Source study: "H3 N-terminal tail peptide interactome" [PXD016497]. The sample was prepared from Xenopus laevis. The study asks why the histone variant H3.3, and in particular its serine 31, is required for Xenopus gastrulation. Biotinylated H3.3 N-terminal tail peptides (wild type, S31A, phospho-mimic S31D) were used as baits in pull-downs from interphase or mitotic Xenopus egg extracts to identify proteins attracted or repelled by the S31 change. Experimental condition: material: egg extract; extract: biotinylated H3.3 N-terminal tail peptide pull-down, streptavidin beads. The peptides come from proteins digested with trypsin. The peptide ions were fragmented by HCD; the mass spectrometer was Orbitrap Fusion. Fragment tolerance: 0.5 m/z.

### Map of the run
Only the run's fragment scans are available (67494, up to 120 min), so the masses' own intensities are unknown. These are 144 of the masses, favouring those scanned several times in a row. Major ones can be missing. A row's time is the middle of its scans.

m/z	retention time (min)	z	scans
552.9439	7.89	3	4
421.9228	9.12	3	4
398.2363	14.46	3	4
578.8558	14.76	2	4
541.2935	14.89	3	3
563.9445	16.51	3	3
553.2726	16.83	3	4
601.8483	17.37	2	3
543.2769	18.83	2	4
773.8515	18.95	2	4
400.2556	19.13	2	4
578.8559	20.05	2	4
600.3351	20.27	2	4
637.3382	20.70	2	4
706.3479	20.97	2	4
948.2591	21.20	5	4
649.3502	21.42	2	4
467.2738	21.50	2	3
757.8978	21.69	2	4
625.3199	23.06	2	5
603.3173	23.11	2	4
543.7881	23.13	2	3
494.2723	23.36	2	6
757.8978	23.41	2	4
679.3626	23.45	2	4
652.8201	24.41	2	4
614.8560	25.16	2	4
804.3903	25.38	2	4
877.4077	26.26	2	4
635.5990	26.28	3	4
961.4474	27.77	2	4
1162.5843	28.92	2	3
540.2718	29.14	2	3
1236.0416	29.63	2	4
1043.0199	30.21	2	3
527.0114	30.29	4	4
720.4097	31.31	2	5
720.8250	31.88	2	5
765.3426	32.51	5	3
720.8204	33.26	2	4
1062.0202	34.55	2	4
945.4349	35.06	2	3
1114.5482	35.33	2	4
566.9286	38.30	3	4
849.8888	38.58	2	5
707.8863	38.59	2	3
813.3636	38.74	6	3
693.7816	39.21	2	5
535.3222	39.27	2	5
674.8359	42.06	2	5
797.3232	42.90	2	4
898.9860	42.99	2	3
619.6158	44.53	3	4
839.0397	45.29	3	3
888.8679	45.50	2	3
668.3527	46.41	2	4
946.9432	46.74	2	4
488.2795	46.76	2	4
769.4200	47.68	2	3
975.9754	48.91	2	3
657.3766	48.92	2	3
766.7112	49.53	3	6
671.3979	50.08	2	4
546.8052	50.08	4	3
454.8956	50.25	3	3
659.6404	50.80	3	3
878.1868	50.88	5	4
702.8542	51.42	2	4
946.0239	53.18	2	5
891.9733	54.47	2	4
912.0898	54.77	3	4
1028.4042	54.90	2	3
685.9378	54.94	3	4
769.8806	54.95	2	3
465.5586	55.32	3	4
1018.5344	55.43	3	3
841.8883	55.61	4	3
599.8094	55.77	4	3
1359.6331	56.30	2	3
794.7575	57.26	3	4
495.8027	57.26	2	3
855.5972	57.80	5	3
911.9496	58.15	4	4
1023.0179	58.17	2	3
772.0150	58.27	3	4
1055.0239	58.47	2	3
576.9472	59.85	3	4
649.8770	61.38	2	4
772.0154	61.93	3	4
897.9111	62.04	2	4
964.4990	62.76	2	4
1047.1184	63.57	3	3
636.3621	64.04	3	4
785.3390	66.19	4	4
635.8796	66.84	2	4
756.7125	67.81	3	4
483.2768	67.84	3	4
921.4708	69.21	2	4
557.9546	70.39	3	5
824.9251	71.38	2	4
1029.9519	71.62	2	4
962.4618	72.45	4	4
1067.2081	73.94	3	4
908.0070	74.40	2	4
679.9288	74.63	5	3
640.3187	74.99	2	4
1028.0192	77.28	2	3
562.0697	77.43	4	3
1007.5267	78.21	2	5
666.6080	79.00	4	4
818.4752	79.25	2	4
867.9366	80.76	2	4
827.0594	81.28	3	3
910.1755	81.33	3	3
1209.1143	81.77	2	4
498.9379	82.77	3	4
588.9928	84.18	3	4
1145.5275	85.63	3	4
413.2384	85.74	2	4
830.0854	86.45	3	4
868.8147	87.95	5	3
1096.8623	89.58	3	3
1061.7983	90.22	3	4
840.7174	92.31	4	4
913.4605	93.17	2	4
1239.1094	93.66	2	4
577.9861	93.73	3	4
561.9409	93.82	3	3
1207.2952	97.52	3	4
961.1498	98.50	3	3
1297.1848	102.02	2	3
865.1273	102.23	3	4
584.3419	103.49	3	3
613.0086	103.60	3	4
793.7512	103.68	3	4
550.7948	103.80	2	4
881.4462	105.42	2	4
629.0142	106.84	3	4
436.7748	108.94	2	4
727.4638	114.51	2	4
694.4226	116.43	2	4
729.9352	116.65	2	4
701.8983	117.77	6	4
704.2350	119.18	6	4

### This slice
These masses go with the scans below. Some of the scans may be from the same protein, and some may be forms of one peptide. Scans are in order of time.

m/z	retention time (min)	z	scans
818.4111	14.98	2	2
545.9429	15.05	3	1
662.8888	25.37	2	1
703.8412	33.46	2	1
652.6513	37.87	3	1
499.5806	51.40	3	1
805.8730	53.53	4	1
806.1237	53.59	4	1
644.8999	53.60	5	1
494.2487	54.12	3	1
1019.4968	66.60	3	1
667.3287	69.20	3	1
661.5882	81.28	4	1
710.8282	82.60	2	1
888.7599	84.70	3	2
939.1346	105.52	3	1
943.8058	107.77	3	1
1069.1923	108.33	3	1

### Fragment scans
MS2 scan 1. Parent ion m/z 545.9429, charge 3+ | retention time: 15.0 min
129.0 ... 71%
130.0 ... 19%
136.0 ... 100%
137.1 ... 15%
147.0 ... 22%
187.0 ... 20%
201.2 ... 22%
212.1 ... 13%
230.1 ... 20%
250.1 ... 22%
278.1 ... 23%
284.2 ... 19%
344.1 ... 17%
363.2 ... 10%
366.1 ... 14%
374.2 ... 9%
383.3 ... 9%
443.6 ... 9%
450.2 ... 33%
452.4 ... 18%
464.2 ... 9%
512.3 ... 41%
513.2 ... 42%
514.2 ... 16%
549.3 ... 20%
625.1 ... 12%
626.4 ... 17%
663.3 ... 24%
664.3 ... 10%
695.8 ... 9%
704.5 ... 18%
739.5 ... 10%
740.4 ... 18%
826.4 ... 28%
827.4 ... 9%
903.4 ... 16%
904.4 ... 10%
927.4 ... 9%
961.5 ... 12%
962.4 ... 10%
Identified fragments: 147.0 is y1 +K; 250.1 is y2 +C; 363.2 is y3 +I; 450.2 is y4 +S; 549.3 is y5 +V; 663.3 is y6 +N; 826.4 is y7 +Y; 927.4 is y8 +T; 464.2 is y8(2+); 513.2 is y9(2+) +P; 512.3 is y14(3+); 230.1 is b2 +TK; 344.1 is b3 +N; 278.1 is b5(2+) +PN; 129.0 is y1-H2O; 212.1 is b2-H2O; 136.0 is imm. Y; 664.3 is y6 M+1; 827.4 is y7 M+1
Assignment: TKNPNGPTYNVSICK
Confidence: 99%

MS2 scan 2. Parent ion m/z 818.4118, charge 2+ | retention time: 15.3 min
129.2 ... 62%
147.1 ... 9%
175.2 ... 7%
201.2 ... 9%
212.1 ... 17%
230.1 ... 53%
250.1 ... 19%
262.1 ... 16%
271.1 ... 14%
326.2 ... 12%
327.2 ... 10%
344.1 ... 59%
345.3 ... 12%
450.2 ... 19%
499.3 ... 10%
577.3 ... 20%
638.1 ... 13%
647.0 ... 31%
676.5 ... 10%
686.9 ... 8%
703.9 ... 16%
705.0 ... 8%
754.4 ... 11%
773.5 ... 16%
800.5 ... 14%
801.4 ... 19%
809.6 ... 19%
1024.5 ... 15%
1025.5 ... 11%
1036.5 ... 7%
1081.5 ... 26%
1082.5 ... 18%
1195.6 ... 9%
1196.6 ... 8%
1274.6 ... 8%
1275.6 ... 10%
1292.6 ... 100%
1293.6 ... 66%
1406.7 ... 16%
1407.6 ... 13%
Same neutral mass as scan 1, at another charge and at about the same time. The peaks in common include scan 1's b2, b3, y1, y2 and y4.
Identified fragments: 147.1 is y1 +K; 250.1 is y2 +C; 450.2 is y4 +SI; 1024.5 is y9; 1081.5 is y10 +G; 1195.6 is y11 +N; 1292.6 is y12 +P; 647.0 is y12(2+); 1406.7 is y13 +N; 703.9 is y13(2+); 230.1 is b2 +TK; 344.1 is b3 +N; 129.2 is y1-H2O; 1274.6 is y12-H2O; 1275.6 is y12-NH3; 212.1 is b2-H2O; 326.2 is b3-H2O; 809.6 is precursor-H2O(2+); 1025.5 is y9 M+1; 1082.5 is y10 M+1; 1196.6 is y11 M+1; 1293.6 is y12 M+1; 1407.6 is y13 M+1
Assignment: TKNPNGPTYNVSICK
Confidence: 99%

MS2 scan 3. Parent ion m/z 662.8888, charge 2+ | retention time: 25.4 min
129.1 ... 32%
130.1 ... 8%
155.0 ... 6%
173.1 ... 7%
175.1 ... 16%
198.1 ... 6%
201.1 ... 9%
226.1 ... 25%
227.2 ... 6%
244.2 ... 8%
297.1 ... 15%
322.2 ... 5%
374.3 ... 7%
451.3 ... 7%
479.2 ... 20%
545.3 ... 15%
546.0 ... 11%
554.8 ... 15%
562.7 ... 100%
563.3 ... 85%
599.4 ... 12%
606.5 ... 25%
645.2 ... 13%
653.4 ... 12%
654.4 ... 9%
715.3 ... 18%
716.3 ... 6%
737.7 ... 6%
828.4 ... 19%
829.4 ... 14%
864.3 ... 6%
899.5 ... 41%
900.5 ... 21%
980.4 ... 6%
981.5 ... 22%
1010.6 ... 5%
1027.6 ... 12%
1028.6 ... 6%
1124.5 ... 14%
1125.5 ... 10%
Identified fragments: 175.1 is y1 +R; 374.3 is y3 +AK; 715.3 is y6 +NNI; 828.4 is y7 +L; 899.5 is y8 +A; 1027.6 is y9 +Q; 1124.5 is y10 +P; 562.7 is y10(2+); 606.5 is y11(2+) +S; 201.1 is b2 +LS; 1010.6 is y9-NH3; 479.2 is b5-H2O; 173.1 is a2; 716.3 is y6 M+1; 900.5 is y8 M+1; 1028.6 is y9 M+1; 1125.5 is y10 M+1
Assignment: LSPQALNNIAKR
Confidence: 99%

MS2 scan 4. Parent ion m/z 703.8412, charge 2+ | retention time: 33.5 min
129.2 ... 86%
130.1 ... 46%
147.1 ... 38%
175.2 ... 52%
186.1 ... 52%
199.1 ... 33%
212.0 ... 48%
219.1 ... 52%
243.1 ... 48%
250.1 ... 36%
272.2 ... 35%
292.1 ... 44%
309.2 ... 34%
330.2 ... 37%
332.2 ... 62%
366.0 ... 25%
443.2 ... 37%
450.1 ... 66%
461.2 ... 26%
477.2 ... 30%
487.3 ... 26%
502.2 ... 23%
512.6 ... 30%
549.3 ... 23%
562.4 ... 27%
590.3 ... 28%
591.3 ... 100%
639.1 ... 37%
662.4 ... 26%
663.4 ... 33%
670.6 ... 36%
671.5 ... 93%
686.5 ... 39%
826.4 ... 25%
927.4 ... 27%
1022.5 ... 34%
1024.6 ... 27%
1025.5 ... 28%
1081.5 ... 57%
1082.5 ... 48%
Compared with scan 1, the neutral mass is about 229.14 Da lighter. Shared peaks include that scan's y1, y2, y4, y5, y6, y7 and y8.
Identified fragments: 147.1 is y1 +K; 250.1 is y2 +C; 450.1 is y4 +SI; 549.3 is y5 +V; 663.4 is y6 +N; 332.2 is y6(2+); 826.4 is y7 +Y; 927.4 is y8 +T; 1024.6 is y9 +P; 1081.5 is y10 +G; 212.0 is b2 +NP; 309.2 is b3-NH3; 366.0 is b4-NH3; 1082.5 is y10 M+1
Assignment: NPNGPTYNVSICK
Confidence: 99%

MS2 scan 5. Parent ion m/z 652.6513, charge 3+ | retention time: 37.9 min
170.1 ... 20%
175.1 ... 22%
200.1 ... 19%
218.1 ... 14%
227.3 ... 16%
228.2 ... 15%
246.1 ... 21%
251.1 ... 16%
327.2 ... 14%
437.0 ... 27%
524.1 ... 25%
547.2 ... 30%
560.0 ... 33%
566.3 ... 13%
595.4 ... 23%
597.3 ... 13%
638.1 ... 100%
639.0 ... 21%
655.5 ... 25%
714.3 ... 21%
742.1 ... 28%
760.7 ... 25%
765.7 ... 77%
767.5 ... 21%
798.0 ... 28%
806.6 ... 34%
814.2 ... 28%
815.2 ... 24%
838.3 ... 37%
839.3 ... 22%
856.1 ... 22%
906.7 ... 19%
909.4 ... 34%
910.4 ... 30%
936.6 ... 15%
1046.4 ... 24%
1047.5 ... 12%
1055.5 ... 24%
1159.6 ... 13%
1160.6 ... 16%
Identified fragments: 175.1 is y1 +R; 597.3 is y5; 767.5 is y7 +LG; 838.3 is y8 +A; 909.4 is y9 +A; 1046.4 is y10 +H; 1159.6 is y11 +L; 742.1 is y14(2+) +GHE; 806.6 is y15(2+) +E; 856.1 is y16(2+) +V; 906.7 is y17(2+) +T; 246.1 is b3 +SGT; 560.0 is b11(2+); 595.4 is b12(2+) +A; 218.1 is a3; 524.1 is b10(2+) or y10(2+); 839.3 is y8 M+1
Assignment: SGTVEGHELHAALGAMGYR
Confidence: 99%

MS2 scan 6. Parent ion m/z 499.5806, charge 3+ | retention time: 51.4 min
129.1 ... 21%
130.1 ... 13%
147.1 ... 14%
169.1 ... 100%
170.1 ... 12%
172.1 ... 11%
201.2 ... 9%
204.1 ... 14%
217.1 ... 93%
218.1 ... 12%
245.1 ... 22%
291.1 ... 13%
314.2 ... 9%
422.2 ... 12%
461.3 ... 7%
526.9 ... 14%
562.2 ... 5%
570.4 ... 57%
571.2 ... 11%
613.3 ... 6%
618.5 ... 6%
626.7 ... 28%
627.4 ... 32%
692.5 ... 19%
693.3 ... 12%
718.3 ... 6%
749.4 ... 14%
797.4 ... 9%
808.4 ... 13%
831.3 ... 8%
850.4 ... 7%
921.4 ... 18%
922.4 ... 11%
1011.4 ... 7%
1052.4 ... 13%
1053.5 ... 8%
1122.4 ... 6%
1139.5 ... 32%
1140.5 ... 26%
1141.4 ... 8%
Identified fragments: 147.1 is y1 +K; 204.1 is y2 +G; 291.1 is y3 +S; 422.2 is y4 +M; 808.4 is y7 +DRD; 921.4 is y8 +L; 461.3 is y8(2+); 1052.4 is y9 +M; 526.9 is y9(2+); 1139.5 is y10 +S; 570.4 is y10(2+); 626.7 is y11(2+) +I; 692.5 is y12(2+) +M; 245.1 is b2 +LM; 129.1 is y1-H2O; 1122.4 is y10-NH3; 217.1 is a2; 922.4 is y8 M+1; 1053.5 is y9 M+1; 1140.5 is y10 M+1
Assignment: LMISMLDRDMSGK
Confidence: 98%

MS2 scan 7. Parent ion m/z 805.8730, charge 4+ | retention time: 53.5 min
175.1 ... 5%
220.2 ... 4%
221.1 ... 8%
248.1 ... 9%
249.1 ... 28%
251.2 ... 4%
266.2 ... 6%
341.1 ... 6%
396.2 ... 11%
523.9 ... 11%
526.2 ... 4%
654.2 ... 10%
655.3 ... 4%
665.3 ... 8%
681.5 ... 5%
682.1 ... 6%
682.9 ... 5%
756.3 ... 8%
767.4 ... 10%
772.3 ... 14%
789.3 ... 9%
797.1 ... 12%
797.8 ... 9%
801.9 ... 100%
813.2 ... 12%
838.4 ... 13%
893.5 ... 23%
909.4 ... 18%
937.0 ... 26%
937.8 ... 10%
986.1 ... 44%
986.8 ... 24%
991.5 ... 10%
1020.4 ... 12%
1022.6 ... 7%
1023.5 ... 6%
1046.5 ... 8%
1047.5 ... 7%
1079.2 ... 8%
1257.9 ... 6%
Relative to scan 5, the neutral mass is about 1264.53 Da heavier. The peaks in common include scan 5's y1, y7, y8, y9 and y10.
Identified fragments: 175.1 is y1 +R; 526.2 is y4 +MGY; 654.2 is y6 +GA; 767.4 is y7 +L; 838.4 is y8 +A; 909.4 is y9 +A; 1046.5 is y10 +H; 523.9 is y10(2+); 772.3 is y22(3+); 986.1 is y27(3+); 266.2 is b2 +QH; 248.1 is b2-H2O; 249.1 is b2-NH3; 396.2 is b3-NH3; 1022.6 is b18-H2O(2+); 1079.2 is b19-H2O(2+); 797.8 is y15-NH3(2+) or y15-H2O(2+); 937.0 is y26(3+) or b26-H2O(3+); 655.3 is y6 M+1
Assignment: QHFMTFDSDRSGTVEGHELHAALGAMGYR
Confidence: 90%

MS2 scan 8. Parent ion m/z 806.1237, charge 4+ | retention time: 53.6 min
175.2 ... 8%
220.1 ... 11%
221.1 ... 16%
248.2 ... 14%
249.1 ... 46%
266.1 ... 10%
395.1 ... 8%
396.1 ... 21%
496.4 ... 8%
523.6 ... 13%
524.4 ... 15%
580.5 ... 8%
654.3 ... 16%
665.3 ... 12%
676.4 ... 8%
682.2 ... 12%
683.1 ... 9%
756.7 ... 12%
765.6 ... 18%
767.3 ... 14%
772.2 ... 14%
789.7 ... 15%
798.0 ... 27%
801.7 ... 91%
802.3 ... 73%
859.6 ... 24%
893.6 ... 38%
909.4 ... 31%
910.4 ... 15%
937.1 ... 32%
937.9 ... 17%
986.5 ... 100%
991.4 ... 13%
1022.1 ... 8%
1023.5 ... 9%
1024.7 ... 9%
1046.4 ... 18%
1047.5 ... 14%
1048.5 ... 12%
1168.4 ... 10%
Identified fragments: 175.2 is y1 +R; 654.3 is y6; 767.3 is y7 +L; 909.4 is y9 +AA; 1046.4 is y10 +H; 772.2 is y22(3+); 859.6 is y24(3+) +FD; 937.1 is y26(3+) +MT; 266.1 is b2 +QH; 248.2 is b2-H2O; 249.1 is b2-NH3; 396.1 is b3-NH3; 801.7 is precursor-H2O(4+); 910.4 is y9 M+1; 1047.5 is y10 M+1
Assignment: QHFMTFDSDRSGTVEGHELHAALGAMGYR picked at isotope +1
Confidence: 90%

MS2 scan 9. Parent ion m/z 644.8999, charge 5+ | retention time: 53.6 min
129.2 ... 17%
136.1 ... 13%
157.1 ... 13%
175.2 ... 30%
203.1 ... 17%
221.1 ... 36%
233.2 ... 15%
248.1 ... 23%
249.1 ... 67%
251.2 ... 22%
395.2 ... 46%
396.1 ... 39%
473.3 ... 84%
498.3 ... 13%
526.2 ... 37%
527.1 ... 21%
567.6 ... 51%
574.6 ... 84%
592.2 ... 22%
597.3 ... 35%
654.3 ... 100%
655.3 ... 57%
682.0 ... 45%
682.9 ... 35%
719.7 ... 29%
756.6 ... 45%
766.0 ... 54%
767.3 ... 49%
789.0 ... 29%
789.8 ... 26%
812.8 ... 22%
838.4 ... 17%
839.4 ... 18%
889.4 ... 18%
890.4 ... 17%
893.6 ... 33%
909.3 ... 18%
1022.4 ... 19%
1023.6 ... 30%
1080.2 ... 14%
The same neutral mass as scan 7, at another charge and at about the same time. Shared peaks include that scan's y1, y4, y6, y7, y8 and y9.
Identified fragments: 175.2 is y1 +R; 395.2 is y3 +GY; 526.2 is y4 +M; 597.3 is y5 +A; 654.3 is y6 +G; 767.3 is y7 +L; 838.4 is y8 +A; 909.3 is y9 +A; 157.1 is y1-H2O; 248.1 is b2-H2O; 249.1 is b2-NH3; 1022.4 is b18-H2O(2+); 889.4 is b16-H2O(2+) or b7-H2O; 136.1 is imm. Y
Assignment: QHFMTFDSDRSGTVEGHELHAALGAMGYR
Confidence: 90%

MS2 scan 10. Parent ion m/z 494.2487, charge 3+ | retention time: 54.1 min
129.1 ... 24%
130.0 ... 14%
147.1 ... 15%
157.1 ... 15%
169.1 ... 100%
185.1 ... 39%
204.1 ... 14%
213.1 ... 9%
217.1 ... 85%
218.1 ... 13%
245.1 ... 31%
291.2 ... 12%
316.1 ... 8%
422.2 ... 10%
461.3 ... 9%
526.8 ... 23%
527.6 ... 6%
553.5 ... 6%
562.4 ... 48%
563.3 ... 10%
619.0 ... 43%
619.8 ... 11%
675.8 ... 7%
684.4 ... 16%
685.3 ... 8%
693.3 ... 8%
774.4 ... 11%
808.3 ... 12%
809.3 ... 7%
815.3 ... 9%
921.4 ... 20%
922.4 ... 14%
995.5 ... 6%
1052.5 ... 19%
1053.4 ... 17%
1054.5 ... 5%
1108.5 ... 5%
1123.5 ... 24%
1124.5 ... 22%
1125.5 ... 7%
Identified fragments: 147.1 is y1 +K; 204.1 is y2 +G; 291.2 is y3 +S; 422.2 is y4 +M; 693.3 is y6 +RD; 808.3 is y7 +D; 921.4 is y8 +L; 461.3 is y8(2+); 1052.5 is y9 +M; 526.8 is y9(2+); 1123.5 is y10 +A; 562.4 is y10(2+); 619.0 is y11(2+) +I; 684.4 is y12(2+) +M; 245.1 is b2 +LM; 129.1 is y1-H2O; 553.5 is y10-H2O(2+); 217.1 is a2; 809.3 is y7 M+1; 922.4 is y8 M+1; 1124.5 is y10 M+1
Assignment: LMIAMLDRDMSGK
Confidence: 99%

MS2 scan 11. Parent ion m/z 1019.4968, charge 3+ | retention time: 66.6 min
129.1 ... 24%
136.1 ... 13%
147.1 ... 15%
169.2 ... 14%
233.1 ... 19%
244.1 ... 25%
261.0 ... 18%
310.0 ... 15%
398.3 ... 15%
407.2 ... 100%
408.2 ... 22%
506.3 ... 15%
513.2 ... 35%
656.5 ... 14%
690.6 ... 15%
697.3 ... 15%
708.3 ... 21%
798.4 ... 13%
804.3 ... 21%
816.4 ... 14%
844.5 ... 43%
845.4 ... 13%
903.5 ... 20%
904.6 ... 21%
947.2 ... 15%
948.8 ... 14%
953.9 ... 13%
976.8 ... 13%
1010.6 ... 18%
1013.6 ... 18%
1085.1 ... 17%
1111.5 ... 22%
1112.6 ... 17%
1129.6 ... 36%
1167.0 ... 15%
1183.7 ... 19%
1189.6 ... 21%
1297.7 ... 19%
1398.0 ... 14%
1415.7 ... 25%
Identified fragments: 147.1 is y1 +K; 407.2 is y3 +PY; 506.3 is y4 +V; 690.6 is y6 +AL; 804.3 is y7 +N; 903.5 is y8 +V; 1189.6 is y11 +SAQ; 1415.7 is y13 +PE; 708.3 is y13(2+); 947.2 is y26(3+); 697.3 is b6; 844.5 is b7 +F; 1129.6 is b10 +PST; 1297.7 is b12 +PA; 129.1 is y1-H2O; 1010.6 is b9-H2O; 1111.5 is b10-H2O; 816.4 is a7; 136.1 is imm. Y; 408.2 is y3 M+1; 845.4 is b7 M+1; 1112.6 is b10-H2O M+1
Assignment: AFVQNHFPSTPANDDPESAQVNALVPYK
Confidence: 99%

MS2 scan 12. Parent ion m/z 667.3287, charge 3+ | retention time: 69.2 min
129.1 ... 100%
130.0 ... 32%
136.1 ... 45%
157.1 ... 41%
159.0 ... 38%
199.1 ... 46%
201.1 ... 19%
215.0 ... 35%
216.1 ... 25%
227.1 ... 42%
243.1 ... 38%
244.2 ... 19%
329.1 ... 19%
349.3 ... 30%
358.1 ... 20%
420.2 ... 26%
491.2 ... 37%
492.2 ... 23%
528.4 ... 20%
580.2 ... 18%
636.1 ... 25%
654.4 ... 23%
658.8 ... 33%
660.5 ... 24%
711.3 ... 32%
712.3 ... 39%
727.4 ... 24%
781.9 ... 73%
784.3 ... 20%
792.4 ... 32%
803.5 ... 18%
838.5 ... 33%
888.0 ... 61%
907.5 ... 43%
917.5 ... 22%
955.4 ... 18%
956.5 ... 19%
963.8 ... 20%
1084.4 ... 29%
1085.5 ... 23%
Identified fragments: 349.3 is y3 +TTK; 420.2 is y4 +A; 491.2 is y5 +A; 654.4 is y6 +Y; 711.3 is y7 +G; 955.4 is y9 +DE; 1084.4 is y10 +E; 201.1 is b2 +LS; 329.1 is b3 +Q; 580.2 is b10(2+); 129.1 is y1-H2O; 784.3 is b7-H2O; 136.1 is imm. Y; 159.0 is imm. W; 1085.5 is y10 M+1
Assignment: LSQVSTWLEDEGYAATTK picked at isotope +1
Confidence: 99%

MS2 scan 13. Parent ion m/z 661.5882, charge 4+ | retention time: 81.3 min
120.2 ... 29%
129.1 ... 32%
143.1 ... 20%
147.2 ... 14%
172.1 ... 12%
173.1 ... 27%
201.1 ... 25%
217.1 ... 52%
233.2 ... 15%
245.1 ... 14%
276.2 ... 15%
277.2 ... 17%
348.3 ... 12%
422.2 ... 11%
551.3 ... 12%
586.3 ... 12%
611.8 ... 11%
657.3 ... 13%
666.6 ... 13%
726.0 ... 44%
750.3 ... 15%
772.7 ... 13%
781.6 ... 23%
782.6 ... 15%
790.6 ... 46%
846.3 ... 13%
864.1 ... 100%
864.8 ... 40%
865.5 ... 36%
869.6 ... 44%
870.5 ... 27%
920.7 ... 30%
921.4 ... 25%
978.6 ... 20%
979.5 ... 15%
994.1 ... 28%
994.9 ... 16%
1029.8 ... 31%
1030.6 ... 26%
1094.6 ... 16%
Identified fragments: 147.2 is y1 +K; 422.2 is y3 +FK; 551.3 is y4 +E; 276.2 is y4(2+); 750.3 is y6 +QA; 865.5 is y7 +D; 978.6 is y8 +L; 726.0 is y12(2+); 790.6 is y13(2+) +E; 864.1 is y14(2+) +F; 920.7 is y15(2+) +I; 994.1 is y16(2+) +F; 1029.8 is y17(2+) +A; 143.1 is b2 +AA; 586.3 is b6; 666.6 is y11-H2O(2+); 781.6 is y13-H2O(2+); 129.1 is y1-H2O or b3(2+); 120.2 is imm. F; 979.5 is y8 M+1
Assignment: AANSLEAFIFETQDKLDQAEFKK
Confidence: 99%

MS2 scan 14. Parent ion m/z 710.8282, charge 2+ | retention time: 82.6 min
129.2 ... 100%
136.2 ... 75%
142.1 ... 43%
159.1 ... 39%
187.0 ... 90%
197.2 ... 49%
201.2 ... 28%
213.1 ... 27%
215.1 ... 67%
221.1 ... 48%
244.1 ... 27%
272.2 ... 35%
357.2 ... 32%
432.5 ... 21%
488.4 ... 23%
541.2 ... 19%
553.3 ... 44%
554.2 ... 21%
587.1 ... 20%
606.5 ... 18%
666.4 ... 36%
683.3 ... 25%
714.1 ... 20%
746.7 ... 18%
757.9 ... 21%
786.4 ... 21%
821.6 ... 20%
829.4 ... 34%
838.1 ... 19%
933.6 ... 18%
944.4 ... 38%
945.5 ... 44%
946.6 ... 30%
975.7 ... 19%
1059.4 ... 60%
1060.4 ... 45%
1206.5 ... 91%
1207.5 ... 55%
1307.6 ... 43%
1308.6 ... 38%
Identified fragments: 553.3 is y5; 666.4 is y6 +I; 829.4 is y7 +Y; 944.4 is y8 +D; 1059.4 is y9 +D; 1206.5 is y10 +F; 1307.6 is y11 +T; 215.1 is b2 +IT; 129.2 is y1-H2O; 197.2 is b2-H2O; 187.0 is a2; 136.2 is imm. Y; 554.2 is y5 M+1; 1060.4 is y9 M+1; 1207.5 is y10 M+1; 1308.6 is y11 M+1
Assignment: ITFDDYITCCVK
Confidence: 99%

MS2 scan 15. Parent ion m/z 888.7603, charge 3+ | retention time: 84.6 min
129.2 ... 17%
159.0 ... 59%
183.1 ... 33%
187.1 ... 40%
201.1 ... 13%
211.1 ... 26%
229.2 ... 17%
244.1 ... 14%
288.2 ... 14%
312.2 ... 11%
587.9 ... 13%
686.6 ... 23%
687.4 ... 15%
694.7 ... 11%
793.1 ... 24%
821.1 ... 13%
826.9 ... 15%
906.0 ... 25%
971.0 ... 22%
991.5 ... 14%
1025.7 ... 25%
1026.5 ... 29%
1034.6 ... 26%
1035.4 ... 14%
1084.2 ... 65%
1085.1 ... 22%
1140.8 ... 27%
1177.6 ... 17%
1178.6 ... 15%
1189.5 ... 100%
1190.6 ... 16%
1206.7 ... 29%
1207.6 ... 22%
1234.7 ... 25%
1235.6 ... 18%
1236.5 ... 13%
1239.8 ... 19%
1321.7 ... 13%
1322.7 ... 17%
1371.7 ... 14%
Identified fragments: 1177.6 is y10; 1234.7 is y11 +G; 1371.7 is y12 +H; 686.6 is y12(2+); 906.0 is y15(2+) +YFE; 1034.6 is y17(2+) +QE; 1084.2 is y18(2+) +V; 1140.8 is y19(2+) +I; 1239.8 is y21(2+) +TP; 826.9 is y21(3+); 187.1 is b2 +SV; 1025.7 is y17-H2O(2+); 159.0 is a2; 288.2 is y2 or b3; 793.1 is b14-H2O(2+) or y20(3+); 1189.5 is y20(2+) or b21(2+); 1178.6 is y10 M+1; 1235.6 is y11 M+1
Assignment: SVTPIVQEYFEHGDTNEVAEMLR
Confidence: 90%

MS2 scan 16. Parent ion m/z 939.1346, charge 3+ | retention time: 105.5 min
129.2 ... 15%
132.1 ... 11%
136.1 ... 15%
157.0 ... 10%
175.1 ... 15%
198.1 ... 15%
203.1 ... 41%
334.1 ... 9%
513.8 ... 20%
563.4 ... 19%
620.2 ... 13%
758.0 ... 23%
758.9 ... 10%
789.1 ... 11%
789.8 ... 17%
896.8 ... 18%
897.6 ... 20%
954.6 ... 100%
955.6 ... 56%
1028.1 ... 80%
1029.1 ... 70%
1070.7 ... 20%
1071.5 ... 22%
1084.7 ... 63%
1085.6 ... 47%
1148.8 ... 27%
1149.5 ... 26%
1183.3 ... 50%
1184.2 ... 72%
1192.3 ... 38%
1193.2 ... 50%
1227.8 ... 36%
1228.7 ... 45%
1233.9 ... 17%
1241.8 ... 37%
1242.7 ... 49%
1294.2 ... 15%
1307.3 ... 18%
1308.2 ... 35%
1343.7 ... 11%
Identified fragments: 132.1 is y1 +I; 203.1 is y2 +A; 334.1 is y3 +M; 157.0 is b2(2+) +RR; 513.8 is b9(2+); 563.4 is b10(2+) +V; 620.2 is b11(2+) +N; 758.0 is b13(2+) +FQ; 896.8 is b15(2+) +YD; 954.6 is b16(2+) +D; 1028.1 is b17(2+) +F; 1084.7 is b18(2+) +I; 1148.8 is b19(2+) +Q; 1192.3 is b20(2+) +S; 1241.8 is b21(2+) +V; 1307.3 is b22(2+) +M; 1183.3 is b20-H2O(2+); 129.2 is a1; 136.1 is imm. Y
Assignment: RRDVSQQGVVNFQYDDFIQSVMAI
Confidence: 99%

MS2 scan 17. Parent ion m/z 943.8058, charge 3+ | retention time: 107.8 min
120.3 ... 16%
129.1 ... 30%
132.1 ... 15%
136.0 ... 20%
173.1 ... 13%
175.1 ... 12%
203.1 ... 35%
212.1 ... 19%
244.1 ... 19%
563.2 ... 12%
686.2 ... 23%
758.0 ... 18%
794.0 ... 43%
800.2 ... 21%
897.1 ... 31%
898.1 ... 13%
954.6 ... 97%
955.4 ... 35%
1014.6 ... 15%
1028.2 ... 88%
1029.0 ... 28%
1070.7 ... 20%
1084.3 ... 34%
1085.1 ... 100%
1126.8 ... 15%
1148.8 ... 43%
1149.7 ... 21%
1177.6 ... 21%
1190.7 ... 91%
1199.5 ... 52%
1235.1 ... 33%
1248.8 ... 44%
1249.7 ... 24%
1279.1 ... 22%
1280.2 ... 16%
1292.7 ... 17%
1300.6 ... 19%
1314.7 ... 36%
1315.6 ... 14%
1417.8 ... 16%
Identified fragments: 132.1 is y1 +I; 203.1 is y2 +A; 563.2 is b10(2+); 758.0 is b13(2+) +NFQ; 897.1 is b15(2+) +YD; 954.6 is b16(2+) +D; 1028.2 is b17(2+) +F; 1084.3 is b18(2+) +I; 1148.8 is b19(2+) +Q; 1199.5 is b20(2+) +T; 1248.8 is b21(2+) +V; 129.1 is a1; 120.3 is imm. F; 136.0 is imm. Y
Assignment: RRDVSQQGVVNFQYDDFIQTVMAI
Confidence: 90%

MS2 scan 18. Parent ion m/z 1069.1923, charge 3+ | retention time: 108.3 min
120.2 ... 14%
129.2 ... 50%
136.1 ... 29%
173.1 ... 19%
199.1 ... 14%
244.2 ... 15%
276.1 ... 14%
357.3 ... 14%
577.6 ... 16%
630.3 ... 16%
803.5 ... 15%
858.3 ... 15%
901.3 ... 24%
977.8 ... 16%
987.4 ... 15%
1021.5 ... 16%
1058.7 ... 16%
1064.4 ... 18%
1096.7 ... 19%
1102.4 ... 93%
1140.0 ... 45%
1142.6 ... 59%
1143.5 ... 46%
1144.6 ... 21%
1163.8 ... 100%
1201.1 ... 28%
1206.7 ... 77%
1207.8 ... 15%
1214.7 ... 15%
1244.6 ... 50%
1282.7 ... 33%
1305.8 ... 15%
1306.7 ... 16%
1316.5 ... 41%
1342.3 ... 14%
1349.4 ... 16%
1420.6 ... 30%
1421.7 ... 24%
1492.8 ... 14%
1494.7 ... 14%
Identified fragments: 803.5 is y7; 1142.6 is y10 +PEI; 1305.8 is y11 +Y; 1420.6 is y12 +D; 120.2 is imm. F; 136.1 is imm. Y; 1143.5 is y10 M+1; 1306.7 is y11 M+1; 1421.7 is y12 M+1
Assignment: QRDPEMAQQSLLFQIDYPEIAESIMPR
Confidence: 60%

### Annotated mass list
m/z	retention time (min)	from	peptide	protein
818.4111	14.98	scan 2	TKNPNGPTYNVSICK	Profilin (Q7ZY51)
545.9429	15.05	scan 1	TKNPNGPTYNVSICK	Profilin (Q7ZY51)
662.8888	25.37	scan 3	LSPQALNNIAKR	EF-hand domain-containing protein (A0A974CIN3)
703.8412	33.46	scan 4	NPNGPTYNVSICK	Profilin (Q7ZY51)
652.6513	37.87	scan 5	SGTVEGHELHAALGAMGYR	EF-hand domain-containing protein (A0A974CIN3)
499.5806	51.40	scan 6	LMISMLDRDMSGK	EF-hand domain-containing protein (A0A974CIN3)
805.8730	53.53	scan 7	QHFMTFDSDRSGTVEGHELHAALGAMGYR	EF-hand domain-containing protein (A0A974CIN3)
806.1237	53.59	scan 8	QHFMTFDSDRSGTVEGHELHAALGAMGYR picked at isotope +1	EF-hand domain-containing protein (A0A974CIN3)
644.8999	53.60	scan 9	QHFMTFDSDRSGTVEGHELHAALGAMGYR	EF-hand domain-containing protein (A0A974CIN3)
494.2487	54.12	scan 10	LMIAMLDRDMSGK	a variant or close relative of EF-hand domain-containing protein (A0A974CIN3)
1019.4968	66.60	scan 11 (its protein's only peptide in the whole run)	AFVQNHFPSTPANDDPESAQVNALVPYK	prr14l.L (rests on one peptide)
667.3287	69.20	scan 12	LSQVSTWLEDEGYAATTK picked at isotope +1	hyou1.S
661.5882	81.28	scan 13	AANSLEAFIFETQDKLDQAEFKK	hyou1.S
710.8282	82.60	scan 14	ITFDDYITCCVK	EF-hand domain-containing protein (A0A974CIN3)
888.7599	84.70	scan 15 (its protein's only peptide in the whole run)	SVTPIVQEYFEHGDTNEVAEMLR	pdcd4.S (rests on one peptide)
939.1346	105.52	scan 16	RRDVSQQGVVNFQYDDFIQSVMAI	EF-hand domain-containing protein (A0A974CIN3)
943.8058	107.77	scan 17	RRDVSQQGVVNFQYDDFIQTVMAI	a variant or close relative of EF-hand domain-containing protein (A0A974CIN3)
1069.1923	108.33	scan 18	QRDPEMAQQSLLFQIDYPEIAESIMPR (uncertain)	a variant or close relative of sf3a2.S, if the peptide is right

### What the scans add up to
- Scans 1, 2 and 4: 2 peptides of Profilin (MGC64293, Q7ZY51). These scans cover residues 109-123 of its 158 residues.
- Scans 3, 5, 6, 7, 8, 9, 10, 14, 16 and 17: 8 peptides of EF-hand domain-containing protein (XELAEV_18032951mg, A0A974CIN3) or of its close relatives.
- Scans 12 and 13: 2 peptides of Hypoxia up-regulated protein 1 (hyou1.S, A0A8J0U6D9). These scans cover residues 786-808 and 822-839 of its 1043 residues.